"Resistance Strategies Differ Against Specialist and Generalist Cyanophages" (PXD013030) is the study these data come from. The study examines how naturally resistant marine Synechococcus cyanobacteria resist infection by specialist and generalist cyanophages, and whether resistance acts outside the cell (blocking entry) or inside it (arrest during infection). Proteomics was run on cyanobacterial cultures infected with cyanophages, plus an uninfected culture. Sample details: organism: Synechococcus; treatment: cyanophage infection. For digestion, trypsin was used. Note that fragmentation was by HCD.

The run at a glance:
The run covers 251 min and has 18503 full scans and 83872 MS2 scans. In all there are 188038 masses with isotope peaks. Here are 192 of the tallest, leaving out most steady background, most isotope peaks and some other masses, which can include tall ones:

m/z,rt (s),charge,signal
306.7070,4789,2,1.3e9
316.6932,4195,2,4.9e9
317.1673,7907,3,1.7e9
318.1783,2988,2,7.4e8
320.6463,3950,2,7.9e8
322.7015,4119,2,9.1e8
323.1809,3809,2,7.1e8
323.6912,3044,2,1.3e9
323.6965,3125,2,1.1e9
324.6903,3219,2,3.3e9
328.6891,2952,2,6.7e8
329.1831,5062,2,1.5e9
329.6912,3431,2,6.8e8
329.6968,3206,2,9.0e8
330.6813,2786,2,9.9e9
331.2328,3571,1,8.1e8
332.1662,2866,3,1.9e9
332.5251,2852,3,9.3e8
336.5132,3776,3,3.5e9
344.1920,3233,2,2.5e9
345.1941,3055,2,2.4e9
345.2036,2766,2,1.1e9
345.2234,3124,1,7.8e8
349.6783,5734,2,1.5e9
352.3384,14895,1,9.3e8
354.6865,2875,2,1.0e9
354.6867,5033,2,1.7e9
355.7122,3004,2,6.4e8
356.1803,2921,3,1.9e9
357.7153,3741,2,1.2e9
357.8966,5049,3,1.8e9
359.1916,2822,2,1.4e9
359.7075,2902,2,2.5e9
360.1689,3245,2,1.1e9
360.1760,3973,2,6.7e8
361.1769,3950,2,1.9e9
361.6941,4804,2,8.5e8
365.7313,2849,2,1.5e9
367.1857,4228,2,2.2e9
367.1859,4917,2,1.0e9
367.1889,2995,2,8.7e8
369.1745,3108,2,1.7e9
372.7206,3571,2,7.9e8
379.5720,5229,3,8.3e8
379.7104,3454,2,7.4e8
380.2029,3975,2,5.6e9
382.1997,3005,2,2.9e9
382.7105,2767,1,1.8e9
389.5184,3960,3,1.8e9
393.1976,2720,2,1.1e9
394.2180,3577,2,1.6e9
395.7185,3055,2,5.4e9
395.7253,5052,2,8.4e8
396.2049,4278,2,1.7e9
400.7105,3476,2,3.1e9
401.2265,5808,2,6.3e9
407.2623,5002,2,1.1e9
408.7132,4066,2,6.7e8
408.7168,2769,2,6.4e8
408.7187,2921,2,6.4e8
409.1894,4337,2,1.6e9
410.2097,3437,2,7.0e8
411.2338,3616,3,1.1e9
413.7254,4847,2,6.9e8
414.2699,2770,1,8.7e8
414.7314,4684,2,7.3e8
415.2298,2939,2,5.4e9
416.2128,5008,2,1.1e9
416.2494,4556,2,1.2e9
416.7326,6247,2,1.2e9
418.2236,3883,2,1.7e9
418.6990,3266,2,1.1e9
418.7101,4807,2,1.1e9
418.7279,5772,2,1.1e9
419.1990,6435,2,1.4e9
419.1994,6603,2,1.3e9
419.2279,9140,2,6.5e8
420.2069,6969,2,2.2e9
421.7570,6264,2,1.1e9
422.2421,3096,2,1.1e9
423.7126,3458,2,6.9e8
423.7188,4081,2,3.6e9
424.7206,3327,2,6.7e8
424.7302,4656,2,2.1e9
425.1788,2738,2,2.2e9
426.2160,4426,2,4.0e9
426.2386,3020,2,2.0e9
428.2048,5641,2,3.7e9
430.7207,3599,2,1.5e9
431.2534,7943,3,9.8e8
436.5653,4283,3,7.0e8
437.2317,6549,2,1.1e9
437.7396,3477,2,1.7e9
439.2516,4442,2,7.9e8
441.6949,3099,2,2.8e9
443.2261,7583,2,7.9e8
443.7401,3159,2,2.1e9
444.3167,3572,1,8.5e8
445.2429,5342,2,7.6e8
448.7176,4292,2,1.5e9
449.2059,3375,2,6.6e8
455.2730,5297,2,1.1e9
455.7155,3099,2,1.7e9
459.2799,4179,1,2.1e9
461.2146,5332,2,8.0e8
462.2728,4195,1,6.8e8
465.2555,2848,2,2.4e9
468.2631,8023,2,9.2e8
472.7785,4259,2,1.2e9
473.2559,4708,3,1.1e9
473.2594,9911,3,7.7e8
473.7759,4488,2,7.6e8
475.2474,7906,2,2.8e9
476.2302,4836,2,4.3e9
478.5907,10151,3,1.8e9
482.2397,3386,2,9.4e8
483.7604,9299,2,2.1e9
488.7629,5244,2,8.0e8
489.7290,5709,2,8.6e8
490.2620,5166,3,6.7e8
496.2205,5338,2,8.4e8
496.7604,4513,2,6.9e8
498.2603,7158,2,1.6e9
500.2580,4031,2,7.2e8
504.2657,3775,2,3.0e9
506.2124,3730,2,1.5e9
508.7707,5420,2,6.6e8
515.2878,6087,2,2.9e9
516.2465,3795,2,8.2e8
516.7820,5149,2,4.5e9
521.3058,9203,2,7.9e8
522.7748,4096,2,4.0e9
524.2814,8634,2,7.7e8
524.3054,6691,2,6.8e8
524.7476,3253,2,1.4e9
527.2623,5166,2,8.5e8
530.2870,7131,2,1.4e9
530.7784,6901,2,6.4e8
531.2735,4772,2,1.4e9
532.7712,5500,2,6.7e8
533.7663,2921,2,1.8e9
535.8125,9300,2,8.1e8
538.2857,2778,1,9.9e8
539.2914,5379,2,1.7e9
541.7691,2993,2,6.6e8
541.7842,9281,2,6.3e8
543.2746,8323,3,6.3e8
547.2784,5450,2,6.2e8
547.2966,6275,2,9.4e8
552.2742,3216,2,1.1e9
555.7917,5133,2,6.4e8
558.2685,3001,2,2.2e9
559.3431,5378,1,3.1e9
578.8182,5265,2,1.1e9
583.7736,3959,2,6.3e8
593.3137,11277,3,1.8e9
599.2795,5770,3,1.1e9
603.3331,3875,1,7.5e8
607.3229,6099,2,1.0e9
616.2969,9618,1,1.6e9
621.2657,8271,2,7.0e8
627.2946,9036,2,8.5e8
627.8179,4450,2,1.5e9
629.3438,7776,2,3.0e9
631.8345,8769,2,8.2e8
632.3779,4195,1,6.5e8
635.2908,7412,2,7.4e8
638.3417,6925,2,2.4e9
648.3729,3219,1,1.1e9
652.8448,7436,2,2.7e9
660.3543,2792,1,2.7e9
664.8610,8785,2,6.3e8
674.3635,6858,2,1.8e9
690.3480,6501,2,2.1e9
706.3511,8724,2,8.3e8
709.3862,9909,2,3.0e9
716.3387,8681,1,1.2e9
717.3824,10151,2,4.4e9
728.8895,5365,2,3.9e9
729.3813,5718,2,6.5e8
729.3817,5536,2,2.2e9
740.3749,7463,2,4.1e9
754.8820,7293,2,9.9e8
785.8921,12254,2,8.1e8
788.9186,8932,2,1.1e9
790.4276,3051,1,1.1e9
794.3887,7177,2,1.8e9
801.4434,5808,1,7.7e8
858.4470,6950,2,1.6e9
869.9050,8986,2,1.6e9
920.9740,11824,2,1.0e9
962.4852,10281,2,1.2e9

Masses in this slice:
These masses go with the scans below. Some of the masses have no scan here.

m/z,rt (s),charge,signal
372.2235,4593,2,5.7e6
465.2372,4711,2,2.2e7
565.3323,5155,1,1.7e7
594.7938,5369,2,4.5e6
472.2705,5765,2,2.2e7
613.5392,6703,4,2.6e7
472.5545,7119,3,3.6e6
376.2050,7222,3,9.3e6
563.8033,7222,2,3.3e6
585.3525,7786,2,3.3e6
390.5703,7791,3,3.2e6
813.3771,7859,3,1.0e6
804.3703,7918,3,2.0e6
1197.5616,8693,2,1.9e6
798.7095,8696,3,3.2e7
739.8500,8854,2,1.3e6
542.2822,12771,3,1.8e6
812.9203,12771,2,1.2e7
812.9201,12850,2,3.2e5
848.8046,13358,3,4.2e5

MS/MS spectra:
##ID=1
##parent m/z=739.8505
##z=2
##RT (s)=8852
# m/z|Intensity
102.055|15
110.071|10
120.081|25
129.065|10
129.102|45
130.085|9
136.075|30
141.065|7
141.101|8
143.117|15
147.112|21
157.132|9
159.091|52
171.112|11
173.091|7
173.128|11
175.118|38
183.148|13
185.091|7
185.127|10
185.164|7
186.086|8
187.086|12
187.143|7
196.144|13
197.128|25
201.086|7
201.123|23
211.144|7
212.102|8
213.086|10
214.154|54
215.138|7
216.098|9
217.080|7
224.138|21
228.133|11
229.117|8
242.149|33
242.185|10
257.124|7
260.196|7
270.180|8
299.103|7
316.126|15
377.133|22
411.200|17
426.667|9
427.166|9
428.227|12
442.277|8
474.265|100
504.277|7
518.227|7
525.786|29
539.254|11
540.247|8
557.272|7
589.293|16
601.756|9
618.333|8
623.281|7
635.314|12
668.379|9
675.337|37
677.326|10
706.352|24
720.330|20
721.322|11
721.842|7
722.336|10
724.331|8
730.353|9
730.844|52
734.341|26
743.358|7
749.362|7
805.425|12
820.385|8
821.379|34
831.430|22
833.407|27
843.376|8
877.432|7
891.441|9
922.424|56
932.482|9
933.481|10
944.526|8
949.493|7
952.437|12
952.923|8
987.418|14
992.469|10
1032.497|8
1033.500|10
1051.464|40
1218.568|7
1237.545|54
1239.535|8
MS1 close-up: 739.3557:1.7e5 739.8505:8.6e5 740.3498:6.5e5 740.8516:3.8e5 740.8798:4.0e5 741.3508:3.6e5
First choice: QLWETTMDPTTR
ID confidence: 99%
Peak annotations: y1 at 175.118, y4 at 474.265, y5 at 589.293, y6 at 720.330, y7 at 821.379, y8 at 922.424, y9 at 1051.464, y10 at 1237.545, b2 at 242.149, b3 at 428.227, b4 at 557.272, b2-H2O at 224.138, b4-H2O at 539.254, b4-NH3 at 540.247, b8-H2O at 987.418, a2 at 214.154, parent-H2O++ at 730.844, imm. E at 102.055, imm. W at 159.091

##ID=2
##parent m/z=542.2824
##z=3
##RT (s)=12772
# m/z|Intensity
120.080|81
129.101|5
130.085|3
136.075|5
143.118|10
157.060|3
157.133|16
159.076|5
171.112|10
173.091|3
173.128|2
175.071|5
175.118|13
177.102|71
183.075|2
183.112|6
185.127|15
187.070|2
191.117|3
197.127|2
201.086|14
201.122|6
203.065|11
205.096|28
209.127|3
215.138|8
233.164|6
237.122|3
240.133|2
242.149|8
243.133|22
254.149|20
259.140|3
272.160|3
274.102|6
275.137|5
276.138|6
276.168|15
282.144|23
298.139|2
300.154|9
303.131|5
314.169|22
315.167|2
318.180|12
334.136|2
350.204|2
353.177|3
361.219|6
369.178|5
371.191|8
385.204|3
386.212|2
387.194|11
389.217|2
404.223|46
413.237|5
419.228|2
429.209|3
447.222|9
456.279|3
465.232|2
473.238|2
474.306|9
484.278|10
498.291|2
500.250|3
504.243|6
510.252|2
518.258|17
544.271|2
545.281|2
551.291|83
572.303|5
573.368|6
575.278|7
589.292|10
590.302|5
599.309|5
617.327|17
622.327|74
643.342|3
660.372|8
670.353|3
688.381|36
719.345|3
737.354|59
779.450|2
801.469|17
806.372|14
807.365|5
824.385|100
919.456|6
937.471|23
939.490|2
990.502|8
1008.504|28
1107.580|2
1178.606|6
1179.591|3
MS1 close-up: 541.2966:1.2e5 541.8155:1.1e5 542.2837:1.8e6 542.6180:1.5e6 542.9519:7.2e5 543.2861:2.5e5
First choice: GFIEAVALSDAFQTR
ID confidence: 99%
Peak annotations: y1 at 175.118, y2 at 276.168, y3 at 404.223, y4 at 551.291, y5 at 622.327, y6 at 737.354, y6++ at 369.178, y7 at 824.385, y8 at 937.471, y9 at 1008.504, y10 at 1107.580, y11 at 1178.606, b2 at 205.096, b3 at 318.180, b4 at 447.222, b5 at 518.258, b6 at 617.327, y2-NH3 at 259.140, y3-H2O at 386.212, y3-NH3 at 387.194, y6-H2O at 719.345, y7-H2O at 806.372, y7-NH3 at 807.365, y8-H2O at 919.456, y9-H2O at 990.502, y10-H2O++ at 545.281, b4-H2O at 429.209, b5-H2O at 500.250, b7-H2O at 670.353, a2 at 177.102, a4 at 419.228, internal AV-CO at 143.118, internal AL-CO at 157.133, internal DA-CO at 159.076, internal AV at 171.112, internal EA-CO at 173.091, internal LS-CO at 173.128, internal SD-CO at 175.071, internal EA-H2O at 183.075, internal LS-H2O at 183.112, internal AL at 185.127, internal DA at 187.070, internal EA at 201.086, internal LS at 201.122, internal SD at 203.065, internal IE-CO at 215.138, internal AVA at 242.149, internal IE at 243.133, internal ALS-H2O at 254.149, internal ALS at 272.160, internal SDA at 274.102, internal EAV-H2O at 282.144, internal EAV at 300.154, internal IEA at 314.169, internal DAF at 334.136, internal EAVA at 371.191, internal IEAV at 413.237, imm. F at 120.080

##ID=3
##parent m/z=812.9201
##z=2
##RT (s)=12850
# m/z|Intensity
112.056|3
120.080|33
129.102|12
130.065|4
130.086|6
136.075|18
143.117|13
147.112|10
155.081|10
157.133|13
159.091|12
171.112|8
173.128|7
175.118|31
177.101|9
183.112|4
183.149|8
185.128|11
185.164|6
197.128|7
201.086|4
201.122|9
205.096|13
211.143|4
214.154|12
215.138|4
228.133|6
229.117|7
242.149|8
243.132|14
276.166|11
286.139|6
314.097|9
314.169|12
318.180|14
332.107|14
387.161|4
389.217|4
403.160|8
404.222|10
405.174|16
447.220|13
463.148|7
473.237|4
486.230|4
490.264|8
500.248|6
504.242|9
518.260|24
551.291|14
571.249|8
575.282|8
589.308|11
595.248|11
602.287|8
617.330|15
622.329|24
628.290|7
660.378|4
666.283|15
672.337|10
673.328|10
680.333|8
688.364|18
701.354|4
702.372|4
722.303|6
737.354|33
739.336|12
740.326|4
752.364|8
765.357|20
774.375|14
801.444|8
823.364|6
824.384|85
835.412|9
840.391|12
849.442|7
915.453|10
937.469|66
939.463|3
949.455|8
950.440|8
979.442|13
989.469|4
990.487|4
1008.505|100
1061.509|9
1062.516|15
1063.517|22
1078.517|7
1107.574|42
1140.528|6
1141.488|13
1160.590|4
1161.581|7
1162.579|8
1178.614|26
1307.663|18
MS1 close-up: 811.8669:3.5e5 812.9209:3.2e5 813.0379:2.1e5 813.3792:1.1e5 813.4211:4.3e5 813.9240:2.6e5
Same neutral mass as scan 2, at another charge. The peaks in common include scan 2's y4, y5, y6, y7, y8, y9, y10 and y11.
First choice: GFIEAVALSDAFQTR
ID confidence: 99%
Peak annotations: y1 at 175.118, y2 at 276.166, y3 at 404.222, y4 at 551.291, y5 at 622.329, y6 at 737.354, y7 at 824.384, y8 at 937.469, y9 at 1008.505, y10 at 1107.574, y11 at 1178.614, y12 at 1307.663, b2 at 205.096, b3 at 318.180, b4 at 447.220, b5 at 518.260, b6 at 617.330, b7 at 688.364, b8 at 801.444, y9-H2O at 990.487, y11-H2O at 1160.590, y11-NH3 at 1161.581, b5-H2O at 500.248, a2 at 177.101, a5 at 490.264, internal AV-CO at 143.117, internal AL-CO at 157.133, internal AV at 171.112, internal LS-CO at 173.128, internal LS-H2O at 183.112, internal AL at 185.128, internal EA at 201.086, internal LS at 201.122, internal IE-CO at 215.138, internal AVA at 242.149, internal IE at 243.132, internal IEA at 314.169, imm. F at 120.080, y11-NH3 13C at 1162.579

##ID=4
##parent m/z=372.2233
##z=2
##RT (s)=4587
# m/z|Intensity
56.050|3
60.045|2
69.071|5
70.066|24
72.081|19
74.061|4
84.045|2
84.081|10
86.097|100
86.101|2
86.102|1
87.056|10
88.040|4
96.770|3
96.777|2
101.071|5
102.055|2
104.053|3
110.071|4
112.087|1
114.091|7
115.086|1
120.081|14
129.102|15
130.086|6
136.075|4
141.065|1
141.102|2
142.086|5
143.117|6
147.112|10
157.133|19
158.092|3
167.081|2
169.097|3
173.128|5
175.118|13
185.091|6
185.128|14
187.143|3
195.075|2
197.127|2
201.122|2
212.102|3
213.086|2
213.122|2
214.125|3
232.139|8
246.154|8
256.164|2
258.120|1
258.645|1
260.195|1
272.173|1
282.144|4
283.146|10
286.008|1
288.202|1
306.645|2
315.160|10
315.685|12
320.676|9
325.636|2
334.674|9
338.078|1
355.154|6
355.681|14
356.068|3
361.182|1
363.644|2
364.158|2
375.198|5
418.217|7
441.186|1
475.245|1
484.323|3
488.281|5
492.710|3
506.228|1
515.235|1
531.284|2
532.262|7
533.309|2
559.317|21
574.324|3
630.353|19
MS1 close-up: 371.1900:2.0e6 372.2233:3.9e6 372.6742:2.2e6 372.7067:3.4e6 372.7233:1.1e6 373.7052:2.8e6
First choice: unknown

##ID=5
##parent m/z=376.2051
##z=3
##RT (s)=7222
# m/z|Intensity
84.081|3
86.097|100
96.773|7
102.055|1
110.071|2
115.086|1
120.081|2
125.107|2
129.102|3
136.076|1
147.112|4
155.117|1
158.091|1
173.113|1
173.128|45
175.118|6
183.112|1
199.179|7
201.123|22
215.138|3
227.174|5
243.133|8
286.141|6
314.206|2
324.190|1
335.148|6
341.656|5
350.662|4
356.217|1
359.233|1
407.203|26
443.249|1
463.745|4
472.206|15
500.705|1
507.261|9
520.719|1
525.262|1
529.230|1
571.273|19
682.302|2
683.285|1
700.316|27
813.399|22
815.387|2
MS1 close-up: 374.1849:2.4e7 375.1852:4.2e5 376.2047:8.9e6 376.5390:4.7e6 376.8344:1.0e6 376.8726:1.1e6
First choice: LSILEVHC[Carbamidomethyl]R
ID confidence: 99%
Peak annotations: y1 at 175.118, y2 at 335.148, y3 at 472.206, y4 at 571.273, y4++ at 286.141, y5 at 700.316, y5++ at 350.662, y6 at 813.399, y6++ at 407.203, y7++ at 463.745, y8++ at 507.261, b2 at 201.123, b3 at 314.206, y1-NH3 at 158.091, y5-H2O at 682.302, y5-NH3 at 683.285, y5-H2O++ at 341.656, b2-H2O at 183.112, a2 at 173.128, internal IL-CO at 199.179, internal LE-CO at 215.138, internal IL at 227.174, internal LE at 243.133, internal ILE at 356.217, internal SILE at 443.249, imm. L/I at 86.097, imm. E at 102.055, imm. H at 110.071

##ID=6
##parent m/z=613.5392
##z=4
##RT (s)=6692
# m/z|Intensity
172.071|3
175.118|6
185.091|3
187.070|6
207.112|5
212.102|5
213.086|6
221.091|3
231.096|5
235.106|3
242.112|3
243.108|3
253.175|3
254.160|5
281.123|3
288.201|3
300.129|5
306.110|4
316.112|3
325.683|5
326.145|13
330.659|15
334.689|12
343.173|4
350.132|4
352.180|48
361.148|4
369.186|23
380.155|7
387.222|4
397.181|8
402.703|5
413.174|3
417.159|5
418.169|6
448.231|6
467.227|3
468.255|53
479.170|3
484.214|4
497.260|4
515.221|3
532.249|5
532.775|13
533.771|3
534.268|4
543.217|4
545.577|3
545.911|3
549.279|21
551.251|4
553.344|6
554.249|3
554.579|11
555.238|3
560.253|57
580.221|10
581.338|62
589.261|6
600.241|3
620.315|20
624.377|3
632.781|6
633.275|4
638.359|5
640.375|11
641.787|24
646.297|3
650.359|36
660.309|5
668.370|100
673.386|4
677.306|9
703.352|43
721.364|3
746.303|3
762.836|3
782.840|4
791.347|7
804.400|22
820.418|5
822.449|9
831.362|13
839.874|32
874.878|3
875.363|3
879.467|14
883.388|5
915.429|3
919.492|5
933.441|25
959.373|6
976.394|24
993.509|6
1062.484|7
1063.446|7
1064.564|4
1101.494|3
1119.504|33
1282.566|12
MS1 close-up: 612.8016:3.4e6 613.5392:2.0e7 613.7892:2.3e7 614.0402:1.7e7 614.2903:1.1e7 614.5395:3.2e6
First choice: unknown

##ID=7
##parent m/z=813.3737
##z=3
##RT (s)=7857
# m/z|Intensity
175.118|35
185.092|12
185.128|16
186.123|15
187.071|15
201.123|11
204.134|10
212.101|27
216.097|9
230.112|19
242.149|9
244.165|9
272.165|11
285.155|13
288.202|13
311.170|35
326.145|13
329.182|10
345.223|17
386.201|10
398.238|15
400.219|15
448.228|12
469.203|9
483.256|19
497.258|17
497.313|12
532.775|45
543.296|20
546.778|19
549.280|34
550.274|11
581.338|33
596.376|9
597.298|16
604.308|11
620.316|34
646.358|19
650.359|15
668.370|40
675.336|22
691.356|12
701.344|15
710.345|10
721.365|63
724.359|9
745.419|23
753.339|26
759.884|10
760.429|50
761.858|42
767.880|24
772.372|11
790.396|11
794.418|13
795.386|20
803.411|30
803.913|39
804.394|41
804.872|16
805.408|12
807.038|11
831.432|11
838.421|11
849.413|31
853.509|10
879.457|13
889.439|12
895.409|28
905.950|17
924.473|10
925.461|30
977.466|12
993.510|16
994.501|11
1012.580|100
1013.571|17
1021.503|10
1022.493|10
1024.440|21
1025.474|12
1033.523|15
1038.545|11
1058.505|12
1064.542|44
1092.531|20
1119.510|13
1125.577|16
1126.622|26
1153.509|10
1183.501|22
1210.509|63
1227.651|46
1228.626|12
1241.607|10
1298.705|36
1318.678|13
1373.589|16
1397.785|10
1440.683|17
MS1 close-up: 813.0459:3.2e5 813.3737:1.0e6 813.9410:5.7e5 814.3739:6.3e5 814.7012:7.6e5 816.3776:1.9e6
First choice: unassigned

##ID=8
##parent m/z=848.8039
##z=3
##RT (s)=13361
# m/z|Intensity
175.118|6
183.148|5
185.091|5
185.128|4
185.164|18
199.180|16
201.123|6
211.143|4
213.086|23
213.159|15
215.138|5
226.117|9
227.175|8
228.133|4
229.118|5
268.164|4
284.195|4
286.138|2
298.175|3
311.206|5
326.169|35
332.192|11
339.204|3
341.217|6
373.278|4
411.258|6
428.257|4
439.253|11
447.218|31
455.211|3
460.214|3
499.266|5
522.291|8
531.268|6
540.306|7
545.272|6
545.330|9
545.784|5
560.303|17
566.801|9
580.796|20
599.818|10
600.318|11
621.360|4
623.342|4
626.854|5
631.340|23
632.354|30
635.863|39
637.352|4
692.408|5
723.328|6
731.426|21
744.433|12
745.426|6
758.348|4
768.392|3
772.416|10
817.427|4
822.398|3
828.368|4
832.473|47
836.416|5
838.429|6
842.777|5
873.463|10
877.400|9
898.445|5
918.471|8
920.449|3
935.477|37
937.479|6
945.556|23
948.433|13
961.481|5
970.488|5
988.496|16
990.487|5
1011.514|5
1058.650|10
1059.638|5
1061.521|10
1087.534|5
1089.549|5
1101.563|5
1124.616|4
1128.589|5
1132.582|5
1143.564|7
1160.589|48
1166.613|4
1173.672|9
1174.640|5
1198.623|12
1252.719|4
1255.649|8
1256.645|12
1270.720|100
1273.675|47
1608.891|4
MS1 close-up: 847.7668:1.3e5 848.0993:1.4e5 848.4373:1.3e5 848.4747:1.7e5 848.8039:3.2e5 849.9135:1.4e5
First choice: VIASSK[Carboxymethyl]EYPGAIPDLLTVSGDLIK
ID confidence: 35%
Other candidates: something unlisted, probability 65%
Peak annotations: y3 at 373.278, y5 at 545.330, y6 at 632.354, y7 at 731.426, y8 at 832.473, y9 at 945.556, y10 at 1058.650, y11 at 1173.672, y12 at 1270.720, y12++ at 635.863, y13++ at 692.408, y22++ at 1166.613, b2 at 213.159, b3 at 284.195, y12-H2O at 1252.719, y12-H2O++ at 626.854, b11-H2O at 1143.564, b12-H2O at 1256.645, a2 at 185.164, internal PGA at 226.117, internal GDL at 286.138, internal IPD at 326.169, internal PGAI at 339.204, internal IPDL at 439.253

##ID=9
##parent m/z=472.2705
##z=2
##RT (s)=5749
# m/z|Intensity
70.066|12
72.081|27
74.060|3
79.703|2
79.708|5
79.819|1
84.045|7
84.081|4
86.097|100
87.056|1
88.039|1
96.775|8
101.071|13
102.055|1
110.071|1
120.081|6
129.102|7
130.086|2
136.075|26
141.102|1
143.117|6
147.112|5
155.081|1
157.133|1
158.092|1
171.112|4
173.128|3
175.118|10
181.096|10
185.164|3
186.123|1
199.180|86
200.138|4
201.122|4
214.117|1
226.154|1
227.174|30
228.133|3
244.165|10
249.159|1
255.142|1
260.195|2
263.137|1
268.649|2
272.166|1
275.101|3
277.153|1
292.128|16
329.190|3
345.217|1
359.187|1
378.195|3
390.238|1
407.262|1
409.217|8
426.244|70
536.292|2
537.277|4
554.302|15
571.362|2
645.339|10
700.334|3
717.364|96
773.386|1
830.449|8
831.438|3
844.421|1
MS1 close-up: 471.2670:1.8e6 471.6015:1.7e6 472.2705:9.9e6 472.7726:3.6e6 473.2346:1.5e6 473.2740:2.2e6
First choice: LIYQPGPR
ID confidence: 99%
Peak annotations: y1 at 175.118, y3 at 329.190, y4 at 426.244, y5 at 554.302, y6 at 717.364, y6++ at 359.187, y7 at 830.449, b2 at 227.174, b3 at 390.238, y1-NH3 at 158.092, y2-NH3 at 255.142, y4-NH3 at 409.217, y5-NH3 at 537.277, y6-NH3 at 700.334, a2 at 199.180, internal PG at 155.081, internal IY-CO at 249.159, internal IY at 277.153, internal YQ at 292.128, imm. P at 70.066, imm. Q-NH3 at 84.045, imm. L/I at 86.097, imm. Q at 101.071, imm. Y at 136.075

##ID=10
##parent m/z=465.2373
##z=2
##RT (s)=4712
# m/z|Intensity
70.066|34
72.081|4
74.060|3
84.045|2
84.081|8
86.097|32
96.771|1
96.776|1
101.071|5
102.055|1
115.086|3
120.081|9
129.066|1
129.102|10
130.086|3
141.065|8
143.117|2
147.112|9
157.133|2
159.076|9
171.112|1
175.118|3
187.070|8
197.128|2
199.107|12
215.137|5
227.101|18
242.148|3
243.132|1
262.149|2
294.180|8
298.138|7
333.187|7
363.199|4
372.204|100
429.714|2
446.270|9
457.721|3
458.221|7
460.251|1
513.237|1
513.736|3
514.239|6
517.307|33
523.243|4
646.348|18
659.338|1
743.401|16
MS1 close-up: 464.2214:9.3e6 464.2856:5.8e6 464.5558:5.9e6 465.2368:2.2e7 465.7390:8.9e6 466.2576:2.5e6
First choice: ADPEALASR
ID confidence: 99%
Peak annotations: y1 at 175.118, y2 at 262.149, y3 at 333.187, y4 at 446.270, y5 at 517.307, y6 at 646.348, y7 at 743.401, y7++ at 372.204, y8++ at 429.714, b2 at 187.070, y7-H2O++ at 363.199, a2 at 159.076, internal PE-CO at 199.107, internal PE at 227.101, internal PEA at 298.138, imm. P at 70.066, imm. E-H2O at 84.045, imm. L/I at 86.097, imm. E at 102.055

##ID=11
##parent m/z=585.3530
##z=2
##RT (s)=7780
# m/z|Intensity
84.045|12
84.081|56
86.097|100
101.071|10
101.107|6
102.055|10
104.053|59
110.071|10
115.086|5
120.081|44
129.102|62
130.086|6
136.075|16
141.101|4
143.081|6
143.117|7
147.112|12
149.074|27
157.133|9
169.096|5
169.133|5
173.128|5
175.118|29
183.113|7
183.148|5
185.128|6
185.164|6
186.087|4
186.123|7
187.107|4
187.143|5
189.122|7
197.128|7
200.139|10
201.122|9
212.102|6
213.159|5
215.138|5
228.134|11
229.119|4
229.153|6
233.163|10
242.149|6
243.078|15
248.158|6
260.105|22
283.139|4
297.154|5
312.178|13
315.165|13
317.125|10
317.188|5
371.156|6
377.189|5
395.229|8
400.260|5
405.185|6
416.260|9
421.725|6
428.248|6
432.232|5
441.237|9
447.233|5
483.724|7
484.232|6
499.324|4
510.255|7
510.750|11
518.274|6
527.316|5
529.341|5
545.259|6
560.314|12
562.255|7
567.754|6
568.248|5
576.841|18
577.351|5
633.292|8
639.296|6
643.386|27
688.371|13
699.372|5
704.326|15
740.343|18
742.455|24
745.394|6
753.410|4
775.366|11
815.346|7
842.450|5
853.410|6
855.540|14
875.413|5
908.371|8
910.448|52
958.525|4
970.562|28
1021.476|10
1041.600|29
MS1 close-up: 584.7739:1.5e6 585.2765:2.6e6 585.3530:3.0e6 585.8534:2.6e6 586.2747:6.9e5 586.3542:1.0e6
First choice: KADLVNLVAAR
ID confidence: 99%
Peak annotations: y1 at 175.118, y3 at 317.188, y4 at 416.260, y5 at 529.341, y6 at 643.386, y7 at 742.455, y8 at 855.540, y9 at 970.562, y10 at 1041.600, b2 at 200.139, b3 at 315.165, b4 at 428.248, b5 at 527.316, b2-NH3 at 183.113, b3-H2O at 297.154, b6-H2O++ at 312.178, a1 at 101.107, a5 at 499.324, parent-NH3++ at 576.841, internal VAA at 242.149, imm. K-NH3 at 84.081, imm. L/I at 86.097

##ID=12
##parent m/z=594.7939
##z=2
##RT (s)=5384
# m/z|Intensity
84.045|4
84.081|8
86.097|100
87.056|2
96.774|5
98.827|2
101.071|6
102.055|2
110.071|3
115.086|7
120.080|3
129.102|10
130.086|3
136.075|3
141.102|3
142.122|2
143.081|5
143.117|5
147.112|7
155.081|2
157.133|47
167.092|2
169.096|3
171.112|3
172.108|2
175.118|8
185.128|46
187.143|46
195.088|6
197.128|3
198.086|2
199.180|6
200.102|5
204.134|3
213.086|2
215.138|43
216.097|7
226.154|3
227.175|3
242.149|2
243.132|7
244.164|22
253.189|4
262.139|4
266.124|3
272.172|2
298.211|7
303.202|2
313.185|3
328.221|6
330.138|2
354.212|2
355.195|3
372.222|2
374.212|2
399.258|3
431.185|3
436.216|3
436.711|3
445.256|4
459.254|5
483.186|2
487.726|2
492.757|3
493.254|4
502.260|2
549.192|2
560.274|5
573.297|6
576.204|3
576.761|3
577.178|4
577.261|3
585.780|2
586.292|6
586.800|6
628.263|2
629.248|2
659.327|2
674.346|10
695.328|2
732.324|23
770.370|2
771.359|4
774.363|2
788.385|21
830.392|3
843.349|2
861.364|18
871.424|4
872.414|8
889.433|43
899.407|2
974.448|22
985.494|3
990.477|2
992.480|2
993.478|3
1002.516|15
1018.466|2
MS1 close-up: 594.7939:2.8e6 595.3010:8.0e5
First choice: TLLEGDDAAQR
ID confidence: 99%
Peak annotations: y1 at 175.118, y3 at 374.212, y5 at 560.274, y7 at 732.324, y8 at 861.364, y8++ at 431.185, y9 at 974.448, y9++ at 487.726, b2 at 215.138, b3 at 328.221, y8-H2O at 843.349, b2-H2O at 197.128, a2 at 187.143, imm. E-H2O at 84.045, imm. L/I at 86.097, imm. Q at 101.071, imm. E at 102.055

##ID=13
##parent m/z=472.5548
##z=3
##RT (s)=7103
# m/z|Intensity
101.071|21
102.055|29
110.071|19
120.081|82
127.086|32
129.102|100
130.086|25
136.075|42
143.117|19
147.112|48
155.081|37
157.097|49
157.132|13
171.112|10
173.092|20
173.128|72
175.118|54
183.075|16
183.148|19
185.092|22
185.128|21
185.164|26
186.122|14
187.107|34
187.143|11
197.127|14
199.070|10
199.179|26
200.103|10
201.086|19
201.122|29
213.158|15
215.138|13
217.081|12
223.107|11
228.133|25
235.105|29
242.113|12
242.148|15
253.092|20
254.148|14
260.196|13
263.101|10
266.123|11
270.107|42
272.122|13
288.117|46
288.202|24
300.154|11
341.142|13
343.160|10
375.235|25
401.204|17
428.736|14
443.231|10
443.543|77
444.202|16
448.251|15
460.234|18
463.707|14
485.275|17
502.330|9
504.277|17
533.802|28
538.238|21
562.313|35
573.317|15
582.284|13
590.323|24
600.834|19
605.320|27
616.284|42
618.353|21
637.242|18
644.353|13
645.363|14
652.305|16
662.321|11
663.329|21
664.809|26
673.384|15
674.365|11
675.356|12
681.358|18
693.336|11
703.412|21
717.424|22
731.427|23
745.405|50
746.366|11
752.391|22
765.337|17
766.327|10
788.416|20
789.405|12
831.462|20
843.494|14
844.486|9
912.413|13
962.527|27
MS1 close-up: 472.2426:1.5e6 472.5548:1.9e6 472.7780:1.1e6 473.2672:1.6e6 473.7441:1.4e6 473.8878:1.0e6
First choice: SPGVYFKDEMDK
ID confidence: 99%
Peak annotations: y1 at 147.112, y5 at 637.242, y6 at 765.337, y7 at 912.413, y8++ at 538.238, y10++ at 616.284, y11++ at 664.809, y11+++ at 443.543, b2 at 185.092, b3 at 242.113, y1-H2O at 129.102, y1-NH3 at 130.086, a2 at 157.097, imm. E at 102.055, imm. F at 120.081, imm. Y at 136.075

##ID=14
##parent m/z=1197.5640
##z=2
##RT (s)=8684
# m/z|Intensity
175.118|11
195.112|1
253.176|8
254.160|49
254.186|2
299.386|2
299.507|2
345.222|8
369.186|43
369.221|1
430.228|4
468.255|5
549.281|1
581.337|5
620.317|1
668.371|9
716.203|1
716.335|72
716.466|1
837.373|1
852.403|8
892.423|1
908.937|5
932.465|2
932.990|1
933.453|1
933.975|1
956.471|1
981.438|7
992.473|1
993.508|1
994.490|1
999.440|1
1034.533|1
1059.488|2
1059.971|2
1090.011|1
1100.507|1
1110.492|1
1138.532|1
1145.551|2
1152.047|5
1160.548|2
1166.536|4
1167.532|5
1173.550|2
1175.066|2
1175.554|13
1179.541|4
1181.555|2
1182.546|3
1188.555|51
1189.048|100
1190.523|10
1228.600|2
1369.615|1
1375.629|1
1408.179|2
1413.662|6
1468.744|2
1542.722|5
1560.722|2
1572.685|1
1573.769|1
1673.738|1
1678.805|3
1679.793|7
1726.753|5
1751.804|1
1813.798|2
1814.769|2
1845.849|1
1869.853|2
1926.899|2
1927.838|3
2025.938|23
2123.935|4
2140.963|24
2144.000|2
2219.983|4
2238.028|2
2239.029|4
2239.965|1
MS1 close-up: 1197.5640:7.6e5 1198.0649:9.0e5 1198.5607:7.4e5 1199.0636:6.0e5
First choice: RPDVISPGGNAYGEEMTATC[Carbamidomethyl]LR
ID confidence: 99%
Peak annotations: y1 at 175.118, y4 at 549.281, y5 at 620.317, y7 at 852.403, y8 at 981.438, y9 at 1110.492, y10 at 1167.532, y14 at 1572.685, y16 at 1726.753, y17 at 1813.798, y18 at 1926.899, y19 at 2025.938, y20 at 2140.963, y21 at 2238.028, b2 at 254.160, b3 at 369.186, b4 at 468.255, b5 at 581.337, b6 at 668.371, b10 at 993.508, b14 at 1413.662, b15 at 1542.722, b16 at 1673.738, b16++ at 837.373, b18 at 1845.849, b21 at 2219.983, y20-NH3 at 2123.935, parent-H2O++ at 1188.555, parent-NH3++ at 1189.048, y21 13C at 2239.029

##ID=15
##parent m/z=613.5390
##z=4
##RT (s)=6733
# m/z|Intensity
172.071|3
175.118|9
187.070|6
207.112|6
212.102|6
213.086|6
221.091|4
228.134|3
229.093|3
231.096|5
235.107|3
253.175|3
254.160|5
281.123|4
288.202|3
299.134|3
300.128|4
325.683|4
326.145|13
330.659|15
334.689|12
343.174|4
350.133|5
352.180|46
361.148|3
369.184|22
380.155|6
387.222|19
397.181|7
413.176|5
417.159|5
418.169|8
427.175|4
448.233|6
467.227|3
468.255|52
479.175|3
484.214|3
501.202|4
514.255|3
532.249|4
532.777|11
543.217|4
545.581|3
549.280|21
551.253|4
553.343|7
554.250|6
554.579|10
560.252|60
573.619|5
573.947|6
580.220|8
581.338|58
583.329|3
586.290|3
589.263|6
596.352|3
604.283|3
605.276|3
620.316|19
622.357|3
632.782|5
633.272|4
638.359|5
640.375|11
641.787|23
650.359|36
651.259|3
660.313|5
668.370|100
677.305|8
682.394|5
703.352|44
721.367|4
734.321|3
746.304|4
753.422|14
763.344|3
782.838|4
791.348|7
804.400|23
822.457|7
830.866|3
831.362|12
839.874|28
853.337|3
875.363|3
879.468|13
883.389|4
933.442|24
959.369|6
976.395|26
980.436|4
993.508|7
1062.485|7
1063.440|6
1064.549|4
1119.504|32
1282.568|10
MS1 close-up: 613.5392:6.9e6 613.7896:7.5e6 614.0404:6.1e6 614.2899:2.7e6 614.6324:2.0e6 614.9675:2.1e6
First choice: unidentified

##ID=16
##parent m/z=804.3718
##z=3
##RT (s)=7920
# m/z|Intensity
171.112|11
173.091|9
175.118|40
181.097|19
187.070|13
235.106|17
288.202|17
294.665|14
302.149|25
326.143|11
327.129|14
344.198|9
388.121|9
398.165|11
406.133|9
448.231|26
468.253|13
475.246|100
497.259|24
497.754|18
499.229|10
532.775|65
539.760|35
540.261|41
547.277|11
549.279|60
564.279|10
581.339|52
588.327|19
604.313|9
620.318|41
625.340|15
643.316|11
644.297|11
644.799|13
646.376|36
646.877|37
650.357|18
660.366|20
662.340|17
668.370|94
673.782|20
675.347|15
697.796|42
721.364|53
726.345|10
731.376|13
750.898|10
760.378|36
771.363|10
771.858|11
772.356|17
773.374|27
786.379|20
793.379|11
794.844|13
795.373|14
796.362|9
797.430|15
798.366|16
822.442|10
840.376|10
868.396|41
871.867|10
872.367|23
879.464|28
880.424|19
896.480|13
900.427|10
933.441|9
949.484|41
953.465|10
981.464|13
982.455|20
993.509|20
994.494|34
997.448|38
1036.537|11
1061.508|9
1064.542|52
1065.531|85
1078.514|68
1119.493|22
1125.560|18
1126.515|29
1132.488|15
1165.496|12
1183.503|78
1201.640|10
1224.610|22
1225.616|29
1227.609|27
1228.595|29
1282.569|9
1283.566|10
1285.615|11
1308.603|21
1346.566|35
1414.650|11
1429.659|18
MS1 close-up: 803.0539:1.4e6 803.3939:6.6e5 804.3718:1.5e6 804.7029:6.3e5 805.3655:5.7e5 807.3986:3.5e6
Relative to scan 14, this peptide measures about 16.98 Da heavier. The peaks in common include that scan's b4, b5, b6, y1, y4 and y5.
First choice: RPDVISPGGN[Deamidated]AYGEEM[Oxidation]TATC[Carbamidomethyl]LR
ID confidence: 60%
Other candidates: RPDVISPGGNAYGEEM[Oxidation]TATC[Carbamidomethyl]LR at M+1, probability 35%
The 1 Da shift has two readings: isotope or deamidation.
Peak annotations (best match): y1 at 175.118, y2 at 288.202, y3 at 448.231, y4 at 549.279, y5 at 620.318, y6 at 721.364, y7 at 868.396, y8 at 997.448, y8++ at 499.229, y10 at 1183.503, y11 at 1346.566, y11++ at 673.782, y16++ at 872.367, b4 at 468.253, b5 at 581.339, b6 at 668.370, b8 at 822.442, b9 at 879.464, b10 at 994.494, b10++ at 497.754, b11 at 1065.531, b12 at 1228.595, b13 at 1285.615, b13++ at 643.316, b14 at 1414.650, b15++ at 772.356, y5-NH3++ at 302.149, y8-CH4SO at 933.441, y10-H2O at 1165.496, y11-CH4SO at 1282.569, y21-NH3++ at 1119.493, b6-H2O at 650.357, parent-H2O+++ at 798.366, internal TA at 173.091, internal N[Deamidated]A at 187.070, internal AY at 235.106, internal PGGN[Deamidated] at 327.129, internal PGGN[Deamidated]A at 398.165, y11-CH4SO 13C at 1283.566

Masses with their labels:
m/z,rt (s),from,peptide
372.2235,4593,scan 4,unknown
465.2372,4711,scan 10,ADPEALASR
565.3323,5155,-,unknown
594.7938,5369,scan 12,TLLEGDDAAQR
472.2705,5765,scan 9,LIYQPGPR
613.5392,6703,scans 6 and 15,unknown
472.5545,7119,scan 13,SPGVYFKDEMDK
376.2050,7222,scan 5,LSILEVHC[Carbamidomethyl]R
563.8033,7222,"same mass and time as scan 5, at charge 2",LSILEVHC[Carbamidomethyl]R
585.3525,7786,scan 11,KADLVNLVAAR
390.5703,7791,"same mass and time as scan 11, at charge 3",KADLVNLVAAR
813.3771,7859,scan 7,unknown
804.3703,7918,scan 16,RPDVISPGGN[Deamidated]AYGEEM[Oxidation]TATC[Carbamidomethyl]LR (uncertain)
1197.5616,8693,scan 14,RPDVISPGGNAYGEEMTATC[Carbamidomethyl]LR
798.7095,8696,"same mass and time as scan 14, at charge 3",RPDVISPGGNAYGEEMTATC[Carbamidomethyl]LR
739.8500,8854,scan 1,QLWETTMDPTTR
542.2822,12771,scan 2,GFIEAVALSDAFQTR
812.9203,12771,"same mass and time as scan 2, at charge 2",GFIEAVALSDAFQTR
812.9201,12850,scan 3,GFIEAVALSDAFQTR
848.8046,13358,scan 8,VIASSK[Carboxymethyl]EYPGAIPDLLTVSGDLIK (only a guess)